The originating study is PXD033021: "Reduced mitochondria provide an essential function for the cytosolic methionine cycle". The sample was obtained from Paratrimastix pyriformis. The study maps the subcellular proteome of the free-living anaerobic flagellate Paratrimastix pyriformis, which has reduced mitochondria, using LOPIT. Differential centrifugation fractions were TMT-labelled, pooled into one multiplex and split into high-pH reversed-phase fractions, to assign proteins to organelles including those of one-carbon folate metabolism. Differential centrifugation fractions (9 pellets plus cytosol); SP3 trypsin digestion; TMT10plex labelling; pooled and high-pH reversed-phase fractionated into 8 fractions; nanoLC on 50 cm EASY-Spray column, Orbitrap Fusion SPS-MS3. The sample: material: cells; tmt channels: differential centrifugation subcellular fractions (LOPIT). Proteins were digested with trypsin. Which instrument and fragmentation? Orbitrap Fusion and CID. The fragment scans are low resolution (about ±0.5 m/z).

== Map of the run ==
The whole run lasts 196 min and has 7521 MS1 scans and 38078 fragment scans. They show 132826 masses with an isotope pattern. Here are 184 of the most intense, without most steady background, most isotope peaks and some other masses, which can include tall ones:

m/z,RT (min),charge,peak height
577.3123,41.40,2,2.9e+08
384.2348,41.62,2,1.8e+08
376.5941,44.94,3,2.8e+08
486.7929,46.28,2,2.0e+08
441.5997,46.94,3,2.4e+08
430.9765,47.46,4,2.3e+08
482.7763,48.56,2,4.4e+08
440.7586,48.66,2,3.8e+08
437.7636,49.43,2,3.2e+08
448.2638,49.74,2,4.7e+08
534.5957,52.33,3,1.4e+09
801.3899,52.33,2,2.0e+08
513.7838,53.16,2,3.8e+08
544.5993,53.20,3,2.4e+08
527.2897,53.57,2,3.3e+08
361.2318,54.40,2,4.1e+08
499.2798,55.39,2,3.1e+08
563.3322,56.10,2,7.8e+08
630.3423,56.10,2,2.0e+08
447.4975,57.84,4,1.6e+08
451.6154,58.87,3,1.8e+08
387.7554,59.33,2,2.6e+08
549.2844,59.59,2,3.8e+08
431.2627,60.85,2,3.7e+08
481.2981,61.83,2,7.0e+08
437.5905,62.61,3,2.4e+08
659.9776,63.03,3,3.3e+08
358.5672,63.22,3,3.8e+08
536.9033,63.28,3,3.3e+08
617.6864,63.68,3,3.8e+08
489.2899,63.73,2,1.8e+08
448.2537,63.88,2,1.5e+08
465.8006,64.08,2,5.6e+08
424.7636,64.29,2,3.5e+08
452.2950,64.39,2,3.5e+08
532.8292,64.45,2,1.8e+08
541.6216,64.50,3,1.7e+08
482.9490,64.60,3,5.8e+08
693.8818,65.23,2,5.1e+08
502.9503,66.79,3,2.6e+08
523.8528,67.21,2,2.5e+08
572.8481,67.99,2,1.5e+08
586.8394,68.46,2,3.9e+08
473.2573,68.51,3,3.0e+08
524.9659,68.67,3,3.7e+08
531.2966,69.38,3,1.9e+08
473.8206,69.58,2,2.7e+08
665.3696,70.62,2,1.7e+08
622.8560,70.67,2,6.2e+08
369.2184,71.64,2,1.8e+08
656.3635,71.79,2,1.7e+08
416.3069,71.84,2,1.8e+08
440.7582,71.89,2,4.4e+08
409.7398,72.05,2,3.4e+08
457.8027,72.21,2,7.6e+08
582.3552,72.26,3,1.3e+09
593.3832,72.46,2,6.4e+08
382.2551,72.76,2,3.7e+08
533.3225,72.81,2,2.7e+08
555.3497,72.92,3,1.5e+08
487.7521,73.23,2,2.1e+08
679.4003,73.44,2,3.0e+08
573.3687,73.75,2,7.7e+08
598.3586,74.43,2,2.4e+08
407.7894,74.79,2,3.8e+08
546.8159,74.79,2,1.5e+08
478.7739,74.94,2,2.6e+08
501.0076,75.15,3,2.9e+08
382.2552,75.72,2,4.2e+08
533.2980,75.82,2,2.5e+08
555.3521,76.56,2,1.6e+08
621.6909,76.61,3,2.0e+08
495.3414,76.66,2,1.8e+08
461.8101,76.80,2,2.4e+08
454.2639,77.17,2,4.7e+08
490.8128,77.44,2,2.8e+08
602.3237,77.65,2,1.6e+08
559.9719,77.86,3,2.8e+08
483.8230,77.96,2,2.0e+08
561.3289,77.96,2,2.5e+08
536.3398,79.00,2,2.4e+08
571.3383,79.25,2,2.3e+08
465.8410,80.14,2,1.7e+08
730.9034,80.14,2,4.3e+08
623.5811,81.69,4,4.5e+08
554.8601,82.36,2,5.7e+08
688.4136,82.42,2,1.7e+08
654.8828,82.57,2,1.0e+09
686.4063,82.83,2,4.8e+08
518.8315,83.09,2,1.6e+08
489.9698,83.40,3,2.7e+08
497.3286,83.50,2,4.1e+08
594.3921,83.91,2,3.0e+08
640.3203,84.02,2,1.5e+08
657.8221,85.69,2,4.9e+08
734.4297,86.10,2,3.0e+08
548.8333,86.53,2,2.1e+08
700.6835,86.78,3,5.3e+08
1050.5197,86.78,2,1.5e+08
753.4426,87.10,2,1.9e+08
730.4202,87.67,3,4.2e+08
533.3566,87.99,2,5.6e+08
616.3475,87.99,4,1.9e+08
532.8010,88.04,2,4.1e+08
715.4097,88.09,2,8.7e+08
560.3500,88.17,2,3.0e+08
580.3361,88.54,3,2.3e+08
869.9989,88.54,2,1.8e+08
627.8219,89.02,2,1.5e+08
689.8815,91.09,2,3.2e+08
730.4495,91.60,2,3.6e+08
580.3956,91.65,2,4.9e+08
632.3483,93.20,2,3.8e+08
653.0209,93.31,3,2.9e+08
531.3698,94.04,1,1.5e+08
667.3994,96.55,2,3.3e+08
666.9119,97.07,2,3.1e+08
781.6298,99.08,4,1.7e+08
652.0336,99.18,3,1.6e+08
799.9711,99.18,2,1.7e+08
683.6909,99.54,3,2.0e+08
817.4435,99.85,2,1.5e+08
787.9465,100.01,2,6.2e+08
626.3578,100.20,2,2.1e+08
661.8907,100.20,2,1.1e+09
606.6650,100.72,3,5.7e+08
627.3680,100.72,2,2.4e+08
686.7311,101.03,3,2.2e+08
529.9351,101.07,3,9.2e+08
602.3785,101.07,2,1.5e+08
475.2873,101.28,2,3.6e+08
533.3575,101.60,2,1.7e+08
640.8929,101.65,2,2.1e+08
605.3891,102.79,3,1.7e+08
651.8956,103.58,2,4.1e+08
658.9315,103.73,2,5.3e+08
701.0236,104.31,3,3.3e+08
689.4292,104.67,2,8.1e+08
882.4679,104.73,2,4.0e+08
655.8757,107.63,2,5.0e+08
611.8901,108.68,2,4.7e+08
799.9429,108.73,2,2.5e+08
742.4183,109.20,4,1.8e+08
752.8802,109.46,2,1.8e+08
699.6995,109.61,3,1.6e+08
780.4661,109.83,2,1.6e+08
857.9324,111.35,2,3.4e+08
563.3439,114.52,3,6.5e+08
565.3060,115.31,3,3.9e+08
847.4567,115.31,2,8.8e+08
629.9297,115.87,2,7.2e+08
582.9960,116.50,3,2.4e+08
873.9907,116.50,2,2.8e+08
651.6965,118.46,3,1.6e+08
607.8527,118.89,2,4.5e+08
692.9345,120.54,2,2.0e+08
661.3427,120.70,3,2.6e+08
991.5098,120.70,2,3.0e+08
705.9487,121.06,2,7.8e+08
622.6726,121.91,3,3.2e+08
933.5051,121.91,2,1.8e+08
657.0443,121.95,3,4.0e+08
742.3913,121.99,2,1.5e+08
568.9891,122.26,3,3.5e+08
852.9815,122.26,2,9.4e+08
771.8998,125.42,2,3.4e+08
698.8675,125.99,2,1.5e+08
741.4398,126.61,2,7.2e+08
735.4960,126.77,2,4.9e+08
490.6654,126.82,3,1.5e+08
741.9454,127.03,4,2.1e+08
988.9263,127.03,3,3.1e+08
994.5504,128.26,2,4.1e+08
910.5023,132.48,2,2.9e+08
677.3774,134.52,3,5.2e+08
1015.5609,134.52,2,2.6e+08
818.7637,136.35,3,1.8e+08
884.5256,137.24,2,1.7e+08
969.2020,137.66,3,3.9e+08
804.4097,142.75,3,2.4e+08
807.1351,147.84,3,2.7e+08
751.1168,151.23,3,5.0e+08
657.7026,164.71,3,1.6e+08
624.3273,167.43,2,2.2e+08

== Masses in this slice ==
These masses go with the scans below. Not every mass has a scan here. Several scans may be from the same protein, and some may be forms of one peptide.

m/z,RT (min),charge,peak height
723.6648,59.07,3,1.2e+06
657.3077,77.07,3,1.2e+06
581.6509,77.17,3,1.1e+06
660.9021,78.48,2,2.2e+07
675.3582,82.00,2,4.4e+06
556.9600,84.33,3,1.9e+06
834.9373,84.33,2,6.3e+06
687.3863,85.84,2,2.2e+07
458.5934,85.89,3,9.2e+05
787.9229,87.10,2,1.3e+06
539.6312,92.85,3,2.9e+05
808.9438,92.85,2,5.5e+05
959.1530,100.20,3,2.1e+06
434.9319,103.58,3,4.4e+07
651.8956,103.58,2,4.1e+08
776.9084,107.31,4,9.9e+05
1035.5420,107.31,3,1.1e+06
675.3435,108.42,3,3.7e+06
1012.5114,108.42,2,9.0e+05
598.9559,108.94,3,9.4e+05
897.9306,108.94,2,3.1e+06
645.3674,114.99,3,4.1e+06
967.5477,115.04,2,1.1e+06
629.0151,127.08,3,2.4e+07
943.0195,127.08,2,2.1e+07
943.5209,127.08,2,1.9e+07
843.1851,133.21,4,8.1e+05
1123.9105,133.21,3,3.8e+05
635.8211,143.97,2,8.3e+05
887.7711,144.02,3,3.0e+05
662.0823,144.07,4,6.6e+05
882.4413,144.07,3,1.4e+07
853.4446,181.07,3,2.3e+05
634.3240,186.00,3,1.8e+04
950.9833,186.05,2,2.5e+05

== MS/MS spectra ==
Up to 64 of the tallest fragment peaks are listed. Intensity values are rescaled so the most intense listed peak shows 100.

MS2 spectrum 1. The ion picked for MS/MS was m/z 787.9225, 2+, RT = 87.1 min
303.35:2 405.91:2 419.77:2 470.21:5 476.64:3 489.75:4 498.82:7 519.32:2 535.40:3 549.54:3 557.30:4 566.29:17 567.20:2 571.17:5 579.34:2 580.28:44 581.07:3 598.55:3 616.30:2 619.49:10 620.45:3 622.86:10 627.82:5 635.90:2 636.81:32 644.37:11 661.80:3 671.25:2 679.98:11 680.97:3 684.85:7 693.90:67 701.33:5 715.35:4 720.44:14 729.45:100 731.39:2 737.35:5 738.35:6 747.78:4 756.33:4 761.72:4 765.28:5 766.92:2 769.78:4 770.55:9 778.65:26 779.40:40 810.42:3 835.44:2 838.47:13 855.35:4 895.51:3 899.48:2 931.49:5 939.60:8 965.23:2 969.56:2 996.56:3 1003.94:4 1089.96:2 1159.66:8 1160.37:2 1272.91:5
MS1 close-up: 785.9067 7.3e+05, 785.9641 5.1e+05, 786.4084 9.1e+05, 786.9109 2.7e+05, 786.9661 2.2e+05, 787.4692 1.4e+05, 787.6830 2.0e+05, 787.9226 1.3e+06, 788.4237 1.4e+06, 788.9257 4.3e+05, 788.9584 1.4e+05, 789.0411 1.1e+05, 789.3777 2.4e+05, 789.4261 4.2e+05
Top candidate: (+229.16)-TALEGHTGYINAV
How sure: firm
Fragment annotation:
579.34  y5
580.28  b9^2
622.86  y12^2
636.81  b10^2
644.37  b4
693.90  b11^2
701.33  b5
720.44  y7-NH3
729.45  b12^2
737.35  y7
778.65  parent-H2O^2
838.47  b6
931.49  y9
939.60  b7
996.56  b8
1159.66  b9

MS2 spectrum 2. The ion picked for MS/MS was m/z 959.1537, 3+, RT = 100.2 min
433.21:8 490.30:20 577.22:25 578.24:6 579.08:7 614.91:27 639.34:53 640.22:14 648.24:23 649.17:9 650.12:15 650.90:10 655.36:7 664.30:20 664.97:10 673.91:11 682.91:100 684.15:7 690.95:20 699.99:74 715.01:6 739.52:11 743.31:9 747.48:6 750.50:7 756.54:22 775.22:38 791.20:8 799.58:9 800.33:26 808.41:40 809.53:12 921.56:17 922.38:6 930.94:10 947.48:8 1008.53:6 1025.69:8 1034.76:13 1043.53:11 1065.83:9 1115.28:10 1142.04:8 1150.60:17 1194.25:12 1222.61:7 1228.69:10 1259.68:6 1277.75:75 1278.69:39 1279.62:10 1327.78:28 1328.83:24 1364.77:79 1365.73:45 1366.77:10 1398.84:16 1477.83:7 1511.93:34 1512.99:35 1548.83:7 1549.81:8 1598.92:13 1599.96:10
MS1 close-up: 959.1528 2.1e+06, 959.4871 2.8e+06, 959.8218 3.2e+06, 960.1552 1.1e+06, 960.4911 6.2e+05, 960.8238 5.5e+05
Top candidate: TALEGHTGYINAVAISPDGSLC(+57.02)ASGGK(+229.16)
How sure: firm
Fragment annotation:
433.21  y2
490.30  y3
577.22  y4
578.24  y4 isotope
614.91  b12^2
639.34  y11^2
648.24  y5
649.17  y5 isotope
655.36  b13-H2O^2
664.30  b13^2
682.91  y12^2
690.95  b14-H2O^2
699.99  b14^2
739.52  y13^2 or a8
747.48  b15-H2O^2
756.54  b15^2
775.22  y14^2
791.20  b16-H2O^2
800.33  b16^2
808.41  y6
809.53  y6 isotope
921.56  y7
922.38  y7 isotope
1008.53  y8
1025.69  b21-H2O^2 or b10-H2O
1034.76  b21^2
1043.53  b10
1065.83  y9
1228.69  b12
1259.68  y11-H2O
1277.75  y11
1278.69  y11 isotope
1327.78  b13
1328.83  b13 isotope
1364.77  y12
1365.73  y12 isotope
1398.84  b14
1477.83  y13
1511.93  b15
1512.99  b15 isotope
1548.83  y14
1549.81  y14 isotope
1598.92  b16
1599.96  b16 isotope

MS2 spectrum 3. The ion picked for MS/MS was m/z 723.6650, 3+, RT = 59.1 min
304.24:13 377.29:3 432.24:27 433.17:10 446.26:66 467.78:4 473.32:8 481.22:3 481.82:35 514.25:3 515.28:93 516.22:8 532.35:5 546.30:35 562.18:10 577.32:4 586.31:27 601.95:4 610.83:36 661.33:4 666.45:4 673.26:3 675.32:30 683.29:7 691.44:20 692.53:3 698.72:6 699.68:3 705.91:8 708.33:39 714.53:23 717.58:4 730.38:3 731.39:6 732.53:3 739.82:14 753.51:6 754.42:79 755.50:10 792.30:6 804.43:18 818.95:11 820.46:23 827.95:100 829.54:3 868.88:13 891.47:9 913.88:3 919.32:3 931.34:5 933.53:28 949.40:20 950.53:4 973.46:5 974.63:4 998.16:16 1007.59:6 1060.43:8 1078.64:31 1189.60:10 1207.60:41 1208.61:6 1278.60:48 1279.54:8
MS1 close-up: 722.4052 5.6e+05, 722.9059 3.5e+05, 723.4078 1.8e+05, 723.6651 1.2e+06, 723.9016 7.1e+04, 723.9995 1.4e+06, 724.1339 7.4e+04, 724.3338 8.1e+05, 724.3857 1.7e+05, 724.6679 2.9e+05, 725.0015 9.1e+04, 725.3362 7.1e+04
Top candidate: (+229.16)-IGDAPAHAEEEEEEEER
How sure: firm
Fragment annotation:
304.24  y2
446.26  b7^2
481.82  b8^2
515.28  b3
516.22  b3 isotope
546.30  b9^2
562.18  y4
586.31  b4
601.95  b10-H2O^2
610.83  b10^2
673.26  y5-H2O
675.32  b11^2
683.29  b5
691.44  y5
692.53  y5 isotope
708.33  y11^2
739.82  b12^2
754.42  b6
755.50  b6 isotope
804.43  b13^2
818.95  y14-H2O^2
820.46  y6
827.95  y14^2
868.88  b14^2
891.47  b7
913.88  y16^2
933.53  b15^2
949.40  y7
950.53  y7 isotope
998.16  b16^2
1060.43  y8-H2O
1078.64  y8
1189.60  y9-H2O
1207.60  y9
1208.61  y9 isotope
1278.60  y10
1279.54  y10 isotope

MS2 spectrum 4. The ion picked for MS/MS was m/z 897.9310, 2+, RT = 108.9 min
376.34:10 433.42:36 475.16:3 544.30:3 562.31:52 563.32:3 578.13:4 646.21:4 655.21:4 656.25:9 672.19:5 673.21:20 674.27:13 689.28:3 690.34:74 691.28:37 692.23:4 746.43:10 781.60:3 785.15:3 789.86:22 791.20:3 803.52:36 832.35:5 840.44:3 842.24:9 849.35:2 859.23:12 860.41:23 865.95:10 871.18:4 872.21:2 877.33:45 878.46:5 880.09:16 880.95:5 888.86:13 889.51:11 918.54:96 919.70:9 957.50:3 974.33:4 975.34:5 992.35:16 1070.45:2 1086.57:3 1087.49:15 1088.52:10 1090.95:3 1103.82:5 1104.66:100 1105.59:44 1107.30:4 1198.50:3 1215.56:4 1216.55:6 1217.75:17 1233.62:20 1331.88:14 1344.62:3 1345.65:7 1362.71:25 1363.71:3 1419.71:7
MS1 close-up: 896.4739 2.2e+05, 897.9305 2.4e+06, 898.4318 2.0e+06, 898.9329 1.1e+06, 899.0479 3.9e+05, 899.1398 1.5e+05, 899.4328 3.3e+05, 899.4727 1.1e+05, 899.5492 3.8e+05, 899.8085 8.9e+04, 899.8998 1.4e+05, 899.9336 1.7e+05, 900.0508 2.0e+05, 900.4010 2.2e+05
Top candidate: DTSC(+57.02)NLWDLQEGK(+229.16)
How sure: firm
Fragment annotation:
376.34  y1
433.42  y2
562.31  y3
563.32  y3 isotope
578.13  b5
673.21  b6-H2O
690.34  y4
746.43  y10^2
789.86  y11^2
803.52  y5
840.44  y12^2
849.35  a7
859.23  b7-H2O
860.41  b7-NH3
877.33  b7
878.46  b7 isotope
888.86  parent-H2O^2
918.54  y6
919.70  y6 isotope
974.33  b8-H2O
975.34  b8-NH3
992.35  b8
1086.57  y7-H2O
1087.49  b9-H2O
1104.66  y7
1215.56  b10-H2O
1216.55  b10-NH3
1217.75  y8
1233.62  b10
1331.88  y9
1344.62  b11-H2O
1345.65  b11-NH3
1362.71  b11
1363.71  b11 isotope
1419.71  b12

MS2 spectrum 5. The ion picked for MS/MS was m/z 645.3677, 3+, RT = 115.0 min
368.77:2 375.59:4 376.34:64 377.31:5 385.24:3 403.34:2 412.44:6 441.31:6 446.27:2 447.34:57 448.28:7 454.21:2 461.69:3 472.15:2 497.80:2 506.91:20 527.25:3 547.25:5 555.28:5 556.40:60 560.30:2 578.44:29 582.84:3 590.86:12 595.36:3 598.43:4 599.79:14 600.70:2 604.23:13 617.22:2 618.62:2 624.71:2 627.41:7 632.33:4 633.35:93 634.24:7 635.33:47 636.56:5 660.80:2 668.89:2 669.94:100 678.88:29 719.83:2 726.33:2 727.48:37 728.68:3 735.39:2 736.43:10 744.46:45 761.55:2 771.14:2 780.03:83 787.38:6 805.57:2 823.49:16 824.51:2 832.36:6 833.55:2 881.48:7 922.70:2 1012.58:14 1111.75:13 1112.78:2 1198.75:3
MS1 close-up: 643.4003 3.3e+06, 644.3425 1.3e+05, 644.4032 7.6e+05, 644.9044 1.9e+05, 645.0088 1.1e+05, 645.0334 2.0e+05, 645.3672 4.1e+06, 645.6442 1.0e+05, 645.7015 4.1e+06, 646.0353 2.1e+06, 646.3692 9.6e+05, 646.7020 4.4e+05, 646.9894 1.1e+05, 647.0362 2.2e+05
Top candidate: (+229.16)-ALLAEPGMVSTGMAK(+229.16)
How sure: firm
Fragment annotation:
368.77  y5^2
376.34  y1
377.31  y1 isotope
441.31  b7^2
447.34  y2
448.28  y2 isotope
506.91  b8^2
578.44  y3
590.86  b10-H2O^2
595.36  y10-H2O^2
598.43  b4
599.79  b10^2
604.23  y10^2
635.33  y4
669.94  b12-H2O^2
678.88  b12^2
727.48  b5
728.68  b5 isotope
736.43  y5
744.46  b13^2
780.03  b14^2
823.49  y6
881.48  b7
1012.58  b8
1111.75  b9
1112.78  b9 isotope
1198.75  b10

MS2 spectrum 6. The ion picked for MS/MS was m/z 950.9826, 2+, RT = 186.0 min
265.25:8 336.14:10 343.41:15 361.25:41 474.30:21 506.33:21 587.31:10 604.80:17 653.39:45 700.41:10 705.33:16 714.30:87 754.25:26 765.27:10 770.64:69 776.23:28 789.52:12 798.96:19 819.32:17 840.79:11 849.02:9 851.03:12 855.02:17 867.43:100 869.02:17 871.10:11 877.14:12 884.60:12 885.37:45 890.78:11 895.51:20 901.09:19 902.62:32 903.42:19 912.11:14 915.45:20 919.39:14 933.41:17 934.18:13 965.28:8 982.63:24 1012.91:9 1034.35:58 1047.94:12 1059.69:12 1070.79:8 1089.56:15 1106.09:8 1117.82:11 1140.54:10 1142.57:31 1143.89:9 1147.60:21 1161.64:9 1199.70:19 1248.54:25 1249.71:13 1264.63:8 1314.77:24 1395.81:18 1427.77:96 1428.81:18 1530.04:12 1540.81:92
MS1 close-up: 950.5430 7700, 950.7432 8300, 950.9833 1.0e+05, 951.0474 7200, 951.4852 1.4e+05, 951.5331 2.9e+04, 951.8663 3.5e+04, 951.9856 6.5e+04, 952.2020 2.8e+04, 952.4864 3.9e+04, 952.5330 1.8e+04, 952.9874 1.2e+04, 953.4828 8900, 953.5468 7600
Top candidate: (+229.16)-YLFTLDC(+57.02)GDIINDL
How sure: firm
Fragment annotation:
361.25  y3
474.30  y4
506.33  b2
587.31  y5
653.39  b3
754.25  b4
867.43  b5
919.39  y8
982.63  b6
1034.35  y9
1142.57  b7
1147.60  y10
1199.70  b8
1248.54  y11
1249.71  y11 isotope
1314.77  b9
1395.81  y12
1427.77  b10
1428.81  b10 isotope
1540.81  b11

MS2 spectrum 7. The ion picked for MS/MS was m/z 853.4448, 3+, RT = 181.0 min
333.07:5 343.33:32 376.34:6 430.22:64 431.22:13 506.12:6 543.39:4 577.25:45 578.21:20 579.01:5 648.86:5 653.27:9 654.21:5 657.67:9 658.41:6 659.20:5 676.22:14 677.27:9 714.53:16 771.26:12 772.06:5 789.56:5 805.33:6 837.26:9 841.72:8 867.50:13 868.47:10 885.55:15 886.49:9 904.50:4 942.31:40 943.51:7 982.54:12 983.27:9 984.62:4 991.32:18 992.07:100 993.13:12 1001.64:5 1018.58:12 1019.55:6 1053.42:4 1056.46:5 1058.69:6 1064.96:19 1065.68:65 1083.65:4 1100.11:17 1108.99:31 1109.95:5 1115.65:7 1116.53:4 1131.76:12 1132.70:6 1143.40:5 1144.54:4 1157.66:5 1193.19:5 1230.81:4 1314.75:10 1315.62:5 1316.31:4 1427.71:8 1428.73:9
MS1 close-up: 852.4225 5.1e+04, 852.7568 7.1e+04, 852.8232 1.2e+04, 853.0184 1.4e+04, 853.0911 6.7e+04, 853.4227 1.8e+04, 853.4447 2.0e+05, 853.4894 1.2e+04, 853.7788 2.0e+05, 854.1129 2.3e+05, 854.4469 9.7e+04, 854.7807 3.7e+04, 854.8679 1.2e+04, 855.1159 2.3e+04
Against scan 6, this peptide measures about 657.36 Da heavier. Shared peaks include scan 6's b2, b3, b5, b6, b9 and b10. Shifted by that mass: scan 6's y3 to 1018.58 (y9 here), y4 to 1131.76 (y10 here).
Top candidate: (+229.16)-YLFTLDC(+57.02)GDIINDLVFSPAR
How sure: firm
Fragment annotation:
343.33  y3
430.22  y4
431.22  y4 isotope
506.12  b2
577.25  y5
578.21  y5 isotope
653.27  b3
654.21  b3 isotope
658.41  y6-H2O
676.22  y6
714.53  b10^2
771.26  b11^2 or y7-H2O
789.56  y7
867.50  b5
885.55  b13^2
904.50  y8
942.31  b14^2
982.54  b6
991.32  b15^2
1018.58  y9
1019.55  y9 isotope
1064.96  b16^2
1083.65  y19^2
1108.99  b17^2
1131.76  y10
1132.70  y10 isotope
1314.75  b9
1315.62  b9 isotope
1427.71  b10

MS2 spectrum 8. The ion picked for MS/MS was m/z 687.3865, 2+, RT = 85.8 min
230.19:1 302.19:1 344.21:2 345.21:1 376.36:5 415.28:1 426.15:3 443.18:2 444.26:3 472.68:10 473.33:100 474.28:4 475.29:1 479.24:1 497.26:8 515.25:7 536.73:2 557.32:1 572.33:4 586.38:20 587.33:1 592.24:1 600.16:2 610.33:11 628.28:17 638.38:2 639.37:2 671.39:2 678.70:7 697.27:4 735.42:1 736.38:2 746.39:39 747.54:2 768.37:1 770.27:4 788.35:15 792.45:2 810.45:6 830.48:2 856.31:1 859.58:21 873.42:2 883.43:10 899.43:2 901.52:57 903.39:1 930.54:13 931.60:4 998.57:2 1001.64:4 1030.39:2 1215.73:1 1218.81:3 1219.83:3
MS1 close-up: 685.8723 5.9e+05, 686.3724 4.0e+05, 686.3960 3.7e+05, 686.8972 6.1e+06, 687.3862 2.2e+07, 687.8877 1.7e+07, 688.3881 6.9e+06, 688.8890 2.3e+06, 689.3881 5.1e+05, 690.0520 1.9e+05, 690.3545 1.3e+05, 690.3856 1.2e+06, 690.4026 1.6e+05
Top candidate: TEAAAALC(+57.02)IPK(+229.16)
How sure: firm
Fragment annotation:
376.36  y1
426.15  b5-H2O
444.26  b5
473.33  y2
474.28  y2 isotope
497.26  b6-H2O
515.25  b6
572.33  y9^2
586.38  y3
587.33  y3 isotope
610.33  b7-H2O
628.28  b7
746.39  y4
747.54  y4 isotope
770.27  b8-H2O
788.35  b8
859.58  y5
883.43  b9-H2O
901.52  b9
930.54  y6
931.60  y6 isotope
998.57  b10
1001.64  y7

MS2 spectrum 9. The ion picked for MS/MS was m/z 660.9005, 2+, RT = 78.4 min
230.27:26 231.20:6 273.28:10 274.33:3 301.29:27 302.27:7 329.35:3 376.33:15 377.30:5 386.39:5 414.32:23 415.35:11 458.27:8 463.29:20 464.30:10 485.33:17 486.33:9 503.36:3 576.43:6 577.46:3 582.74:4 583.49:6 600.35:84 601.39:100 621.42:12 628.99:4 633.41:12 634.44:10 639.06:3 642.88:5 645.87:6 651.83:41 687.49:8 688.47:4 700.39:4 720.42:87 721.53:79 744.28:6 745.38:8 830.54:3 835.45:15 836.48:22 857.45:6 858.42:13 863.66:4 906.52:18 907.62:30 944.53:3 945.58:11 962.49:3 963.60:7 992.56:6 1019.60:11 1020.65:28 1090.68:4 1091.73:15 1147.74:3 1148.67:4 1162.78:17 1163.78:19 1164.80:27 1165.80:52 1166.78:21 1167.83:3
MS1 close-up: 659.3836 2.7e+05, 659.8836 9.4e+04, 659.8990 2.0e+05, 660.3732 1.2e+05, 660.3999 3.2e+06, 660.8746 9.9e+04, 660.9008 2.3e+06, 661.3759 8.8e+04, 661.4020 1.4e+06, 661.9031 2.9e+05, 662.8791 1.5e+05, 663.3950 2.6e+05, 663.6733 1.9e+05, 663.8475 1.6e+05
Top candidate: (+229.16)-VEYVPQK(+229.16)
How sure: firm
Fragment annotation:
301.29  a1
329.35  b1
376.33  y1
377.30  y1 isotope
458.27  b2
583.49  y3-H2O
601.39  y3
621.42  b3
651.83  parent-H2O^2
700.39  y4
720.42  b4
863.66  y5
945.58  b6
992.56  y6

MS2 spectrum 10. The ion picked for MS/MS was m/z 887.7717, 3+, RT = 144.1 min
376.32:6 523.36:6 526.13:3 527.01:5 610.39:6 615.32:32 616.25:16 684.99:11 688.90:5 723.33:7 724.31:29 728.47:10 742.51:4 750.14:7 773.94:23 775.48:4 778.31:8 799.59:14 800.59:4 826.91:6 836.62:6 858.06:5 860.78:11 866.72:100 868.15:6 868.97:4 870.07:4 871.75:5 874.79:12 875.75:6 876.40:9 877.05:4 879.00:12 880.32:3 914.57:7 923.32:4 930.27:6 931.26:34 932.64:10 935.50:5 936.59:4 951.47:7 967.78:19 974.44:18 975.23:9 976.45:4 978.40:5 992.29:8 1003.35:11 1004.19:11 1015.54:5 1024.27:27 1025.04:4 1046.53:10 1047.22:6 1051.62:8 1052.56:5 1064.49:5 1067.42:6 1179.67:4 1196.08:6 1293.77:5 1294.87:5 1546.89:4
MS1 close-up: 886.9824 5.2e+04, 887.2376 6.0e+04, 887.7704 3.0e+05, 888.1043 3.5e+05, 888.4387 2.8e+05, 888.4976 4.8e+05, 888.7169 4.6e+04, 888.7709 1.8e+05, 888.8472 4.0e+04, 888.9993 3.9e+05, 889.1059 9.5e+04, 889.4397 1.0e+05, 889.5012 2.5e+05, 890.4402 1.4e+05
Top candidate: (+229.16)-SVMM(+15.99)WALNDSTEHDALPFVPR
How sure: tentative
Next best: (+229.16)-SVM(+15.99)MWALNDSTEHDALPFVPR - tentative
Fragment annotation under the best match:
615.32  y5
616.25  y5 isotope
684.99  y12^2
728.47  y6
742.51  y13^2
799.59  y7 or y14^2
874.79  b13^2
914.57  y8
951.47  b6
967.78  b15^2
1024.27  b16^2
1046.53  b7-H2O
1051.62  y9
1052.56  y9 isotope
1064.49  b7
1293.77  b9

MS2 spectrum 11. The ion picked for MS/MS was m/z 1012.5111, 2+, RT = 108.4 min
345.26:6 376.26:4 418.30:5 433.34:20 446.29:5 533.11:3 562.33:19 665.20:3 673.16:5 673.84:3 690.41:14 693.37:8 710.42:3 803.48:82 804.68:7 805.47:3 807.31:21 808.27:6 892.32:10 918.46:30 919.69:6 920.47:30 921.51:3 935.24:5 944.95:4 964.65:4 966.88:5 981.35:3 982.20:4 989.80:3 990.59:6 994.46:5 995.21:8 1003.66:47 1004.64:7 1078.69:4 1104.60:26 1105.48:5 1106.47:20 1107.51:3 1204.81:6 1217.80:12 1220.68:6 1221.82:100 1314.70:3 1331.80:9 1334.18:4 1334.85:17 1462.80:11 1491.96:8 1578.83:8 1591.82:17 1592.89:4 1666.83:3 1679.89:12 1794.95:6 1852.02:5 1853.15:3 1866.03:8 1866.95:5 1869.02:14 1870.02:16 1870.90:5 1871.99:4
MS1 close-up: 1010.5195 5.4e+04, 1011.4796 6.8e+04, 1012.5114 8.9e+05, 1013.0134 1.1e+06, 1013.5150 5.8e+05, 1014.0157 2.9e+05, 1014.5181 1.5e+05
Compared with scan 4, the neutral mass is about 229.16 Da heavier. Shared peaks include that scan's y2, y3, y4, y5, y6, y7, y8 and y9. Shifted by that mass: that scan's b5 to 807.31, b7 to 1106.47, b8 to 1221.82, b10 to 1462.80, b11 to 1591.82.
Top candidate: (+229.16)-DTSC(+57.02)NLWDLQEGK(+229.16)
How sure: firm
Fragment annotation:
345.26  b1
376.26  y1
418.30  a2
433.34  y2
446.29  b2
562.33  y3
690.41  y4
693.37  b4
803.48  y5
807.31  b5
808.27  b5 isotope
918.46  y6
920.47  b6
921.51  b6 isotope
1003.66  parent-H2O^2
1104.60  y7
1105.48  y7 isotope
1106.47  b7
1107.51  b7 isotope
1217.80  y8
1221.82  b8
1314.70  y9-NH3
1331.80  y9
1334.85  b9
1462.80  b10
1491.96  y10
1578.83  y11
1591.82  b11
1592.89  b11 isotope
1679.89  y12

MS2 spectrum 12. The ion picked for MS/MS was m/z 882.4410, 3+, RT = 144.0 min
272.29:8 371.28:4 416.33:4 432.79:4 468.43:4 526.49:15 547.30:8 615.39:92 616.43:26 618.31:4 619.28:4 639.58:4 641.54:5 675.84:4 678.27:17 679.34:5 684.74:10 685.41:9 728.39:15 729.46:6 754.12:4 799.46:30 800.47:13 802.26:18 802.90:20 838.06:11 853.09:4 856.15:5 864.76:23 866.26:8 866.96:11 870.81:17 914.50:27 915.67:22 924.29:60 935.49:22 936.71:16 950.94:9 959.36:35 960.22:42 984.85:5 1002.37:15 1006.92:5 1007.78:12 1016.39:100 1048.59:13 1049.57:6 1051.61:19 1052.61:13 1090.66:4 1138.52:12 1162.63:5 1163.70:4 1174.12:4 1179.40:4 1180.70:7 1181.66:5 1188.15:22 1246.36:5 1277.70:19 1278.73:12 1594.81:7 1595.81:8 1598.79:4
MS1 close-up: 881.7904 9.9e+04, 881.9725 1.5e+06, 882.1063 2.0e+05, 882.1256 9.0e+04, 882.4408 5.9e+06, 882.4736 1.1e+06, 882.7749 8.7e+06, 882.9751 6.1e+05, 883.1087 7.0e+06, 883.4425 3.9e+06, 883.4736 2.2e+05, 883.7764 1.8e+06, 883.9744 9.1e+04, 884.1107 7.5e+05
Top candidate: (+229.16)-SVMMWALNDSTEHDALPFVPR
How sure: firm
Fragment annotation:
272.29  y2
371.28  y3
416.33  b2
526.49  y9^2
547.30  b3
615.39  y5
616.43  y5 isotope
641.54  y11^2
675.84  y12-H2O^2
678.27  b4
679.34  b4 isotope
684.74  y12^2
728.39  y6
729.46  y6 isotope
799.46  y7
800.47  y7 isotope
856.15  y15^2
914.50  y8
924.29  b14^2
935.49  b6
959.36  b15^2
1016.39  b16^2
1048.59  b7
1049.57  b7 isotope
1051.61  y9
1052.61  y9 isotope
1138.52  b18^2
1162.63  b8
1163.70  b8 isotope
1180.70  y10
1181.66  y10 isotope
1277.70  b9
1278.73  b9 isotope
1594.81  b12
1595.81  b12 isotope

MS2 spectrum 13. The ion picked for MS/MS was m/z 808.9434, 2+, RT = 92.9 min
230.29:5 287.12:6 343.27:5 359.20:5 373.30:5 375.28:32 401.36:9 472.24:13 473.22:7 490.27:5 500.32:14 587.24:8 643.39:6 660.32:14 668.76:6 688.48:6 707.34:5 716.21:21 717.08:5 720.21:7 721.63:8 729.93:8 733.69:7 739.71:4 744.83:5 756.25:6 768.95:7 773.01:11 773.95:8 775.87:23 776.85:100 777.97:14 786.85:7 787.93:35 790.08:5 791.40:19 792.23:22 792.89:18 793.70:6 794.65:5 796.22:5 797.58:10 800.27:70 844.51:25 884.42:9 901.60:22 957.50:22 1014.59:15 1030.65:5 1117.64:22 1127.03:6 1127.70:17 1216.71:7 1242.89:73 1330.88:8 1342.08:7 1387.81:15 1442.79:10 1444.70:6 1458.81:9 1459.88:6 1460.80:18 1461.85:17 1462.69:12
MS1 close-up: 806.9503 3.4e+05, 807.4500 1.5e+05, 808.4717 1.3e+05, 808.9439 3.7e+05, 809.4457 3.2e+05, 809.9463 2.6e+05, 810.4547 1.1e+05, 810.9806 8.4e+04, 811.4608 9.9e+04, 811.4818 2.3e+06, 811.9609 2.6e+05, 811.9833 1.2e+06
Top candidate: (+229.16)-GNVSEQLGLDVTR
How sure: firm
Fragment annotation:
287.12  b1
373.30  a2
375.28  y3
401.36  b2
472.24  y4-H2O or a3
490.27  y4
500.32  b3
587.24  b4
643.39  y6-NH3
660.32  y6
688.48  a5
800.27  parent-H2O^2
844.51  b6
901.60  y8
957.50  b7
1014.59  b8
1030.65  y9
1117.64  y10
1127.70  b9
1216.71  y11
1242.89  b10
1330.88  y12
1442.79  b12

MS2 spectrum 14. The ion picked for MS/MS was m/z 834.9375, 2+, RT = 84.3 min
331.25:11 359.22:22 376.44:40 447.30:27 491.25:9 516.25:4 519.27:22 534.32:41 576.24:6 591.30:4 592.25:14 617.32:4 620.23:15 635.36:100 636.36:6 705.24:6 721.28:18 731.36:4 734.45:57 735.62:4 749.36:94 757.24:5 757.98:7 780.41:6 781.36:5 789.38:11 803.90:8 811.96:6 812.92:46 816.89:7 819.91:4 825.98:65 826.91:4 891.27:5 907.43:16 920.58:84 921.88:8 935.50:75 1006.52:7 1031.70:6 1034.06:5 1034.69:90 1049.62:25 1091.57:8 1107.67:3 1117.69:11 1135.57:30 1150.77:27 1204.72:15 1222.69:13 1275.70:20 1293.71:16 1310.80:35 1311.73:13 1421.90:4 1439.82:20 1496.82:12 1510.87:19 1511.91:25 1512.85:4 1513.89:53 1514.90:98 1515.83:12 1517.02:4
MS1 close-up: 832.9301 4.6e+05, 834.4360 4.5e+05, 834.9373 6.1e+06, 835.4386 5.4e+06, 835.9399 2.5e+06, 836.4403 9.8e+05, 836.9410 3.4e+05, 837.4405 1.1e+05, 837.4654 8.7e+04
Top candidate: (+229.16)-EC(+57.02)TEWVTSAK(+229.16)
How sure: firm
Fragment annotation:
331.25  a1
359.22  b1
376.44  y1
447.30  y2
491.25  a2
519.27  b2
534.32  y3
592.25  a3
617.32  y4-H2O
620.23  b3
635.36  y4
636.36  y4 isotope
721.28  a4
731.36  b4-H2O
734.45  y5
735.62  y5 isotope
749.36  b4
825.98  parent-H2O^2
907.43  a5
920.58  y6
935.50  b5
1006.52  a6
1031.70  y7-H2O
1034.69  b6
1049.62  y7
1117.69  b7-H2O
1135.57  b7
1150.77  y8
1204.72  b8-H2O
1222.69  b8
1275.70  b9-H2O
1293.71  b9 or y9-NH3
1310.80  y9
1311.73  y9 isotope

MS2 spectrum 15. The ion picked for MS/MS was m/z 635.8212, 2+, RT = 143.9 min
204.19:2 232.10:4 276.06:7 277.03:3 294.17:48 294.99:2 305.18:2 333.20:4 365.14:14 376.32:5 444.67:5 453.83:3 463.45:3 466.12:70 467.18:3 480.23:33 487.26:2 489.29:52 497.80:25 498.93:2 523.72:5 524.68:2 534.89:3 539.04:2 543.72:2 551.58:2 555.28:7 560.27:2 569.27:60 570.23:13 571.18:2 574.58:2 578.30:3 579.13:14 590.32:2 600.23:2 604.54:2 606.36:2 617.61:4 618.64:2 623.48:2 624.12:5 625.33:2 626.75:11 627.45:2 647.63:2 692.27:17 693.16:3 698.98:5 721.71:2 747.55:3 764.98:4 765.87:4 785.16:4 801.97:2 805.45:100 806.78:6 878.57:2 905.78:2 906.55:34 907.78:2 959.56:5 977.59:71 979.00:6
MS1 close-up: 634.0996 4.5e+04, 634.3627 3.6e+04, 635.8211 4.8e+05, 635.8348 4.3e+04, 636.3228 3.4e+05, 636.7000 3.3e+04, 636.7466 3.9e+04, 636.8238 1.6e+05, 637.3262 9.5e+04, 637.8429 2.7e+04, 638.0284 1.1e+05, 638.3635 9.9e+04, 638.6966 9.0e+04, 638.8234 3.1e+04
Top candidate: (+229.16)-YWLITAC(+57.02)D
How sure: firm
Fragment annotation:
276.06  y2-H2O
294.17  y2
365.14  y3 or a1
466.12  y4
467.18  y4 isotope
579.13  y5
626.75  parent-H2O^2
692.27  y6 or b3
805.45  b4
906.55  b5
959.56  b6-H2O
977.59  b6

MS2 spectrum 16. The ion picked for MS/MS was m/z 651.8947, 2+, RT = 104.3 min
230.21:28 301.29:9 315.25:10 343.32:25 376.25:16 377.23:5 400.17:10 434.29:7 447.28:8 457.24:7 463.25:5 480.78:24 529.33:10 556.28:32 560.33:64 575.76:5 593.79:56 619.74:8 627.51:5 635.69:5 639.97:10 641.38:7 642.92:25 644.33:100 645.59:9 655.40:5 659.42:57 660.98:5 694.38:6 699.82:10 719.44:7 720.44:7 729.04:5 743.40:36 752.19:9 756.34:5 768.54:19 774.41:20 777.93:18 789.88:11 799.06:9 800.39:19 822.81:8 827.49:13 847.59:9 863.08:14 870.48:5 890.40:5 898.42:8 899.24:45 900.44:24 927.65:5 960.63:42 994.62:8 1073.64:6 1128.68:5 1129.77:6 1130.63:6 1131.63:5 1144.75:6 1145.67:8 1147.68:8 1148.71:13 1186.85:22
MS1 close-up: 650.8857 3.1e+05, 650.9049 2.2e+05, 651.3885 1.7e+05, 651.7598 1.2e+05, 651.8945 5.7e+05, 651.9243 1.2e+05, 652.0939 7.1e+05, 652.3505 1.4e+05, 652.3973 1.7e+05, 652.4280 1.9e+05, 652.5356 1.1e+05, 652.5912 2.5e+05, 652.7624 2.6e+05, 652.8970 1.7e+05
Top candidate: (+229.16)-IWDVPSK(+229.16)
How sure: firm
Fragment annotation:
315.25  a1
343.32  b1
376.25  y1
377.23  y1 isotope
463.25  y2
480.78  y6^2
529.33  b2
560.33  y3
641.38  y4-H2O
642.92  parent-H2O^2
644.33  b3
659.42  y4
743.40  b4
756.34  y5-H2O
774.41  y5
960.63  y6

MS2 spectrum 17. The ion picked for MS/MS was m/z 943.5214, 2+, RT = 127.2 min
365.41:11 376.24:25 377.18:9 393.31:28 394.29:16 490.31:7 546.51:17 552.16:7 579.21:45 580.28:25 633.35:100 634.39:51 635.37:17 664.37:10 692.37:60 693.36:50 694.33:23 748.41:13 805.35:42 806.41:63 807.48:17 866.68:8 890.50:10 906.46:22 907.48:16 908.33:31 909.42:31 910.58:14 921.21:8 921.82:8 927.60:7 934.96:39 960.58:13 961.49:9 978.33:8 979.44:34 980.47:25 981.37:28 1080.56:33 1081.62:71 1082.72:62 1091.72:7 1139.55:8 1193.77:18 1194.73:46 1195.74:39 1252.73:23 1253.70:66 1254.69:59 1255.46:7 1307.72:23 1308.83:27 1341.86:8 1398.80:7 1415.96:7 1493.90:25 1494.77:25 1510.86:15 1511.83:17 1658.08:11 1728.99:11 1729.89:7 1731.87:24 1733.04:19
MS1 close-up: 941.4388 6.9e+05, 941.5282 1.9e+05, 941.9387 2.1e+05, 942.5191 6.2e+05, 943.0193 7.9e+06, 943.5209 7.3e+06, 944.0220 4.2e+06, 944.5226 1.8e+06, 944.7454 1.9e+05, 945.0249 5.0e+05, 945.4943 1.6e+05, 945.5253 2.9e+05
Top candidate: (+229.16)-YWLITAC(+57.02)DSGIK(+229.16) isolated at M+1
How sure: firm
Fragment annotation:
376.24  y1
377.18  y1 isotope
393.31  b1
490.31  y7^2
546.51  y3
579.21  b2
633.35  y4
634.39  y4 isotope
664.37  a3
692.37  b3
748.41  y5
805.35  b4
906.46  b5
907.48  b5 isotope
908.33  y6
934.96  parent-NH3^2
979.44  y7
980.47  y7 isotope
1080.56  y8
1193.77  y9
1252.73  b8

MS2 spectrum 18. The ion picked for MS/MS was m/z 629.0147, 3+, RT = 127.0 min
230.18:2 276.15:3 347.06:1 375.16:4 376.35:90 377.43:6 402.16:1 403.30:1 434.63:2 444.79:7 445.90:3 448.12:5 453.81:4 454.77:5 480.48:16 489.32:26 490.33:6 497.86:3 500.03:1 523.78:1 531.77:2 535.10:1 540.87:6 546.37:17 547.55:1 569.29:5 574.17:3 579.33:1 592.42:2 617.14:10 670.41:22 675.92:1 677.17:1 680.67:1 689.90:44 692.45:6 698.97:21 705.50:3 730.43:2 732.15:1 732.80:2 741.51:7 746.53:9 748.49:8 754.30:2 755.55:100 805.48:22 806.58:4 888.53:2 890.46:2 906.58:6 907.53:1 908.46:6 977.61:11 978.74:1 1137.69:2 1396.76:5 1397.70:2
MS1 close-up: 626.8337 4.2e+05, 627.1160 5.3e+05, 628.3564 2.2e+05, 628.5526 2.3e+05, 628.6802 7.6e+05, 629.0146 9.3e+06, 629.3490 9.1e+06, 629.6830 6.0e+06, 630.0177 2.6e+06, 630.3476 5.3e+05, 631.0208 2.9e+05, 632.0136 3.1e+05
Compared with scan 15, this peptide measures about 614.39 Da heavier. The peaks in common include scan 15's b4, b5 and b6. Shifted by that mass: scan 15's y2 to 908.46 (y6 here).
Top candidate: (+229.16)-YWLITAC(+57.02)DSGIK(+229.16)
How sure: firm
Fragment annotation:
376.35  y1
377.43  y1 isotope
453.81  b5^2
454.77  y6^2
480.48  b6-H2O^2
489.32  y2 or b6^2
531.77  y8-H2O^2
540.87  y8^2
546.37  y3
547.55  y3 isotope
569.29  b7^2
579.33  b2
670.41  b9^2
689.90  b10-H2O^2
692.45  b3
698.97  b10^2
746.53  b11-H2O^2
748.49  y5
755.55  b11^2
805.48  b4
806.58  b4 isotope
906.58  b5
907.53  b5 isotope
908.46  y6
977.61  b6
978.74  b6 isotope
1137.69  b7
1396.76  b10
1397.70  b10 isotope

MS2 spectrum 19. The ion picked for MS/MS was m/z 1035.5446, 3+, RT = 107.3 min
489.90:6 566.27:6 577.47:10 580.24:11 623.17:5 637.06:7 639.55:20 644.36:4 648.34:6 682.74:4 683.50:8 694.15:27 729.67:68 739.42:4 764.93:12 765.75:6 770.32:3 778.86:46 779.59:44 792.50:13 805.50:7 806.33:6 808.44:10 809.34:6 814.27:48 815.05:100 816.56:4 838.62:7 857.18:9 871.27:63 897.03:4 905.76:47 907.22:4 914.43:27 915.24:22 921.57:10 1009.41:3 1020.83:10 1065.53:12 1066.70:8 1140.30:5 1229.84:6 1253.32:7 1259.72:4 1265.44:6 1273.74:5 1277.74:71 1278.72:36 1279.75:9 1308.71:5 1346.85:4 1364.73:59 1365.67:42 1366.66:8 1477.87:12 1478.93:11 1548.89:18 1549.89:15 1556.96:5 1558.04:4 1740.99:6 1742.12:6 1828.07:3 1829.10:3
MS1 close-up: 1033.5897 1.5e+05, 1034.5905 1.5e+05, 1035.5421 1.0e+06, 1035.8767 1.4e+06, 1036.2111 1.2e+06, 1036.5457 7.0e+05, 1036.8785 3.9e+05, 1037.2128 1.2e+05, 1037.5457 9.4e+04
Against scan 2, this peptide measures about 229.17 Da heavier. Shared peaks include scan 2's y6, y7, y9, y11, y11^2, y12, y13 and y14. Moved by the same mass, divided by the ion's charge: that scan's b12^2 to 729.67, b13 to 1556.96, b13^2 to 778.86, b14^2 to 814.27, b15 to 1740.99.
Top candidate: (+229.16)-TALEGHTGYINAVAISPDGSLC(+57.02)ASGGK(+229.16)
How sure: firm
Fragment annotation:
577.47  y4
580.24  b9^2
637.06  b10^2
639.55  y11^2
644.36  b4
648.34  y5
683.50  b5-H2O
694.15  b11^2
729.67  b12^2
739.42  y13^2
778.86  b13^2
805.50  b14-H2O^2
808.44  y6
809.34  y6 isotope
814.27  b14^2
838.62  b6
871.27  b15^2
905.76  b16-H2O^2
914.43  b16^2
921.57  y7
1020.83  b18^2
1065.53  y9
1066.70  y9 isotope
1140.30  b21-H2O^2
1259.72  y11-H2O
1277.74  y11
1278.72  y11 isotope
1364.73  y12
1365.67  y12 isotope
1477.87  y13
1478.93  y13 isotope
1548.89  y14
1549.89  y14 isotope
1556.96  b13
1558.04  b13 isotope
1740.99  b15
1742.12  b15 isotope
1828.07  b16
1829.10  b16 isotope

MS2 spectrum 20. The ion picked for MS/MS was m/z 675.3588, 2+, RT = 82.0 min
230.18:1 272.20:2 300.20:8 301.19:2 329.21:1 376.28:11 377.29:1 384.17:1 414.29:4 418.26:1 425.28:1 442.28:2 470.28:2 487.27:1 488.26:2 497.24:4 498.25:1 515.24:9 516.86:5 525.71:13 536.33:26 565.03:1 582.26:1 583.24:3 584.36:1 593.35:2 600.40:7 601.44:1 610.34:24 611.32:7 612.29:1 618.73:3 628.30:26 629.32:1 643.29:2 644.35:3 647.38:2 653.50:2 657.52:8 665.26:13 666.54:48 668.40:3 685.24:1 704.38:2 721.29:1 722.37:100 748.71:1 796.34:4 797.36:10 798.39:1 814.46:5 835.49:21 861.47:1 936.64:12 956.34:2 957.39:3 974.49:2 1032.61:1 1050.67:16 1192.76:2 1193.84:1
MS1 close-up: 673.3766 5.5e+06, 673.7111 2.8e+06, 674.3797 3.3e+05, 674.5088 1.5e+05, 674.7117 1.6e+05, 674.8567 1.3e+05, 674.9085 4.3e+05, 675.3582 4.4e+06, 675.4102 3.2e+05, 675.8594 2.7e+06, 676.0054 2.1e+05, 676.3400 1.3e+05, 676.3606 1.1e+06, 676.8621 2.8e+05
Top candidate: LWNTLGEC(+57.02)K(+229.16)
How sure: firm
Fragment annotation:
272.20  a2
300.20  b2
376.28  y1
377.29  y1 isotope
414.29  b3
497.24  b4-H2O
515.24  b4
516.86  y7-H2O^2
525.71  y7^2
536.33  y2
600.40  a5
610.34  b5-H2O
618.73  y8^2
628.30  b5
629.32  b5 isotope
665.26  y3
666.54  parent-H2O^2
668.40  b6-NH3
704.38  y4-H2O
722.37  y4
796.34  b7-H2O
797.36  b7-NH3
798.39  b7-NH3 isotope
814.46  b7
835.49  y5
936.64  y6
957.39  b8-NH3
974.49  b8
1050.67  y7

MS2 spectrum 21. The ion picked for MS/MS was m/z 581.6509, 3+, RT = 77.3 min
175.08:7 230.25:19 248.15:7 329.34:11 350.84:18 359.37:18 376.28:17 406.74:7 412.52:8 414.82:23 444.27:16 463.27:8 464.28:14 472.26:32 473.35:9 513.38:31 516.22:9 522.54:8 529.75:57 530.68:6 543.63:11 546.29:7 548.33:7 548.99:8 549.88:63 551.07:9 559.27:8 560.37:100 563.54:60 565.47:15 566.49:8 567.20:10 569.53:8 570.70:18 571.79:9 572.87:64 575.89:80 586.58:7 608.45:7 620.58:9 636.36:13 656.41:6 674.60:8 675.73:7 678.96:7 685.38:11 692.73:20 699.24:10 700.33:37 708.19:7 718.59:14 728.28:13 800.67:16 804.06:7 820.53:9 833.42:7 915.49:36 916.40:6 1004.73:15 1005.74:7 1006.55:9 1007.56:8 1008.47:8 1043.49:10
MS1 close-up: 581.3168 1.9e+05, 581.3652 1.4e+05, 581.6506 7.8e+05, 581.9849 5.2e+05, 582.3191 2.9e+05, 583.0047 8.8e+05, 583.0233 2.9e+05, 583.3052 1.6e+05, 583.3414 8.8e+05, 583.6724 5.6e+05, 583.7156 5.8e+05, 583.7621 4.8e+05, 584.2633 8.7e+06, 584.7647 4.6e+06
Top candidate: (+229.16)-AYVHQDDVNLAIR
How sure: firm
Fragment annotation:
175.08  y1
350.84  b4^2
359.37  y3
414.82  b5^2
463.27  b6-H2O^2
464.28  b2
472.26  y4 or b6^2
513.38  y9-H2O^2
522.54  y9^2
529.75  b7^2
563.54  b3
575.89  parent-H2O^3
636.36  b9^2
685.38  y6
692.73  b10^2
700.33  b4
728.28  b11^2
800.67  y7
915.49  y8
916.40  y8 isotope
1043.49  y9

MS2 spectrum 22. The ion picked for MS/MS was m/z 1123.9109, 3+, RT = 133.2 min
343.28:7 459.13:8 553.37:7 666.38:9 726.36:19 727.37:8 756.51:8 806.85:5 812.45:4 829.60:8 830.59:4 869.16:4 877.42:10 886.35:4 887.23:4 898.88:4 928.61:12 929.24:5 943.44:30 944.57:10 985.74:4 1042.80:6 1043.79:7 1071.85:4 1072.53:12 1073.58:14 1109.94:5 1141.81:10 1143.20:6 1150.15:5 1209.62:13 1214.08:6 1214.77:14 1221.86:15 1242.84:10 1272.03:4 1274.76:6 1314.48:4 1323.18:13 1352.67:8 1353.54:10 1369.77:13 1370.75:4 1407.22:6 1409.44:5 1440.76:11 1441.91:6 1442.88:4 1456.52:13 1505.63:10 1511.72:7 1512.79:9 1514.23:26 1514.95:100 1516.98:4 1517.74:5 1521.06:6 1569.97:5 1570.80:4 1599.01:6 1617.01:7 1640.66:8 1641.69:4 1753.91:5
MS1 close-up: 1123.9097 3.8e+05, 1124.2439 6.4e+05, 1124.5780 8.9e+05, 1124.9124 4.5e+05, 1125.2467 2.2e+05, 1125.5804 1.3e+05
Top candidate: (+229.16)-IPLIYVGGVTSTADIEAAC(+57.02)HEGC(+57.02)PAVQVGR
How sure: firm
Fragment annotation:
343.28  b1
459.13  y4
553.37  b3
666.38  b4
726.36  y7
727.37  y7 isotope
756.51  y14^2
829.60  b5
830.59  b5 isotope
877.42  y16^2
886.35  y8
928.61  b6
943.44  y9
944.57  y9 isotope
985.74  b7
1042.80  b8
1072.53  y10
1141.81  b9
1209.62  y11
1214.08  b21^2
1221.86  y24^2
1242.84  b10 or b22^2
1369.77  y12
1370.75  y12 isotope
1409.44  y27^2
1440.76  y13
1441.91  y13 isotope
1456.52  b26^2
1505.63  y29-H2O^2 or y29-NH3^2
1511.72  y14
1514.23  y29^2
1569.97  b28^2
1617.01  b14
1640.66  y15
1641.69  y15 isotope
1753.91  y16

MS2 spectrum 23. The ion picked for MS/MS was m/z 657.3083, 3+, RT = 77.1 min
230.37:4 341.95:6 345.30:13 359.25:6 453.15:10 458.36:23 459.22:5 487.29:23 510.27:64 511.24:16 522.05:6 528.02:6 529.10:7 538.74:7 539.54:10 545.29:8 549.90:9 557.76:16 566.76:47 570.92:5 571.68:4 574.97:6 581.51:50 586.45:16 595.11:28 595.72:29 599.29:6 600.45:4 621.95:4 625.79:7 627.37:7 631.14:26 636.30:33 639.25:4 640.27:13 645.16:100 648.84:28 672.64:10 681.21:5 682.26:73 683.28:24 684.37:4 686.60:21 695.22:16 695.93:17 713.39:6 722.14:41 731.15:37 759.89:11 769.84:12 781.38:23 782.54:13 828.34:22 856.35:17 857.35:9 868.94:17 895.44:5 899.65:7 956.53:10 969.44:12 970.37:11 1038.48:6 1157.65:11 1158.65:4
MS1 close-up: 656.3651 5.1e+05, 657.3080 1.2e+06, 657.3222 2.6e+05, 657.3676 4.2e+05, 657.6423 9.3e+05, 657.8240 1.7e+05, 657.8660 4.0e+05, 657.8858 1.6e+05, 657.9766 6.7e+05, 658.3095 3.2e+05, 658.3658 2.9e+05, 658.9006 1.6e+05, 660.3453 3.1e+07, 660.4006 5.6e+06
Top candidate: FSPRPDDTC(+57.02)LVTAGYDR
How sure: good
Fragment annotation:
453.15  y3
510.27  y4
511.24  y4 isotope
528.02  y9^2
538.74  b9^2
581.51  y5
586.45  b10-H2O^2
595.72  b10^2
645.16  b11^2
682.26  y6
683.28  y6 isotope
686.60  b12-H2O^2
695.22  b12^2
722.14  b13-H2O^2
731.15  b13^2
781.38  y7
782.54  y7 isotope

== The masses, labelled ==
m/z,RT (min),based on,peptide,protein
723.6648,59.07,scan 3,(+229.16)-IGDAPAHAEEEEEEEER,Uncharacterized protein (A0ABQ8UU39)
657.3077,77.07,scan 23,FSPRPDDTC(+57.02)LVTAGYDR,Guanine nucleotide-binding protein (A0ABQ8UVT2)
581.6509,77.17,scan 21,(+229.16)-AYVHQDDVNLAIR,DNA replication licensing factor MCM2 (A0ABQ8UVI4)
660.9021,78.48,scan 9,(+229.16)-VEYVPQK(+229.16),Uncharacterized protein (A0ABQ8UU39)
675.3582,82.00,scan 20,LWNTLGEC(+57.02)K(+229.16),Guanine nucleotide-binding protein (A0ABQ8UVT2)
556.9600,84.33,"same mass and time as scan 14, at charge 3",(+229.16)-EC(+57.02)TEWVTSAK(+229.16),Guanine nucleotide-binding protein (A0ABQ8UVT2)
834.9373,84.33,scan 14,(+229.16)-EC(+57.02)TEWVTSAK(+229.16),Guanine nucleotide-binding protein (A0ABQ8UVT2)
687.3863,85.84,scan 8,TEAAAALC(+57.02)IPK(+229.16),Guanine nucleotide-binding protein (A0ABQ8UVT2)
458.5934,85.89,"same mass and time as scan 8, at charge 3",TEAAAALC(+57.02)IPK(+229.16),Guanine nucleotide-binding protein (A0ABQ8UVT2)
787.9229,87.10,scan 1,(+229.16)-TALEGHTGYINAV,Guanine nucleotide-binding protein (A0ABQ8UVT2)
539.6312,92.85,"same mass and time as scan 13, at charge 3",(+229.16)-GNVSEQLGLDVTR,DNA replication licensing factor MCM2 (A0ABQ8UVI4)
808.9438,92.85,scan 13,(+229.16)-GNVSEQLGLDVTR,DNA replication licensing factor MCM2 (A0ABQ8UVI4)
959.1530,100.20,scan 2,TALEGHTGYINAVAISPDGSLC(+57.02)ASGGK(+229.16),Guanine nucleotide-binding protein (A0ABQ8UVT2)
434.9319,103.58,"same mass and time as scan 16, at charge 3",(+229.16)-IWDVPSK(+229.16),Guanine nucleotide-binding protein (A0ABQ8UVT2)
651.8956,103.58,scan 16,(+229.16)-IWDVPSK(+229.16),Guanine nucleotide-binding protein (A0ABQ8UVT2)
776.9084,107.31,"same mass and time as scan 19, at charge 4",(+229.16)-TALEGHTGYINAVAISPDGSLC(+57.02)ASGGK(+229.16),Guanine nucleotide-binding protein (A0ABQ8UVT2)
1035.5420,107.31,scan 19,(+229.16)-TALEGHTGYINAVAISPDGSLC(+57.02)ASGGK(+229.16),Guanine nucleotide-binding protein (A0ABQ8UVT2)
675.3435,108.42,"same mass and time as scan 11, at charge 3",(+229.16)-DTSC(+57.02)NLWDLQEGK(+229.16),Guanine nucleotide-binding protein (A0ABQ8UVT2)
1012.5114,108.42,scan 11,(+229.16)-DTSC(+57.02)NLWDLQEGK(+229.16),Guanine nucleotide-binding protein (A0ABQ8UVT2)
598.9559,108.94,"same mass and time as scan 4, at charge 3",DTSC(+57.02)NLWDLQEGK(+229.16),Guanine nucleotide-binding protein (A0ABQ8UVT2)
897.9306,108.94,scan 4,DTSC(+57.02)NLWDLQEGK(+229.16),Guanine nucleotide-binding protein (A0ABQ8UVT2)
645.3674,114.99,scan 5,(+229.16)-ALLAEPGMVSTGMAK(+229.16),NADH:flavin oxidoreductase (A0ABQ8UNS5)
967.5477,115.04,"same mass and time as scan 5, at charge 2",(+229.16)-ALLAEPGMVSTGMAK(+229.16),NADH:flavin oxidoreductase (A0ABQ8UNS5)
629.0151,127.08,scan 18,(+229.16)-YWLITAC(+57.02)DSGIK(+229.16),Guanine nucleotide-binding protein (A0ABQ8UVT2)
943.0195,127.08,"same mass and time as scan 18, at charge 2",(+229.16)-YWLITAC(+57.02)DSGIK(+229.16),Guanine nucleotide-binding protein (A0ABQ8UVT2)
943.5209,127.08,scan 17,(+229.16)-YWLITAC(+57.02)DSGIK(+229.16) isolated at M+1,Guanine nucleotide-binding protein (A0ABQ8UVT2)
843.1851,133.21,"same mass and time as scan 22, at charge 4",(+229.16)-IPLIYVGGVTSTADIEAAC(+57.02)HEGC(+57.02)PAVQVGR,NADH:flavin oxidoreductase (A0ABQ8UNS5)
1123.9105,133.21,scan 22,(+229.16)-IPLIYVGGVTSTADIEAAC(+57.02)HEGC(+57.02)PAVQVGR,NADH:flavin oxidoreductase (A0ABQ8UNS5)
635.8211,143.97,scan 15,(+229.16)-YWLITAC(+57.02)D,Guanine nucleotide-binding protein (A0ABQ8UVT2)
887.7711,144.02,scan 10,(+229.16)-SVMM(+15.99)WALNDSTEHDALPFVPR (site uncertain),Guanine nucleotide-binding protein (A0ABQ8UVT2)
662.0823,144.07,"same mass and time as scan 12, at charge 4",(+229.16)-SVMMWALNDSTEHDALPFVPR,Guanine nucleotide-binding protein (A0ABQ8UVT2)
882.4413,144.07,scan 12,(+229.16)-SVMMWALNDSTEHDALPFVPR,Guanine nucleotide-binding protein (A0ABQ8UVT2)
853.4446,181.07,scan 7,(+229.16)-YLFTLDC(+57.02)GDIINDLVFSPAR,Guanine nucleotide-binding protein (A0ABQ8UVT2)
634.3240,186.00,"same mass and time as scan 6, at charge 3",(+229.16)-YLFTLDC(+57.02)GDIINDL,Guanine nucleotide-binding protein (A0ABQ8UVT2)
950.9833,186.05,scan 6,(+229.16)-YLFTLDC(+57.02)GDIINDL,Guanine nucleotide-binding protein (A0ABQ8UVT2)

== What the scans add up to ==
- Scans 1, 2, 4, 6, 7, 8, 10, 11, 12, 14, 15, 16, 17, 18, 19, 20 and 23: 13 peptides of Guanine nucleotide-binding protein (PAPYR_234, A0ABQ8UVT2). These scans cover residues 4-14, 42-62, 137-145, 150-176, 190-261 and 315-321 of its 321 residues.
- Scans 3 and 9: 2 peptides of Uncharacterized protein (PAPYR_2283, A0ABQ8UU39). These scans cover residues 407-413 and 503-519 of its 580 residues.
- Scans 5 and 22: 2 peptides of NADH:flavin oxidoreductase (PAPYR_4020, A0ABQ8UNS5). These scans cover residues 413-457 of its 1690 residues.
- Scans 13 and 21: 2 peptides of DNA replication licensing factor MCM2 (PAPYR_1114, A0ABQ8UVI4). These scans cover residues 896-908 and 1671-1683 of its 1830 residues.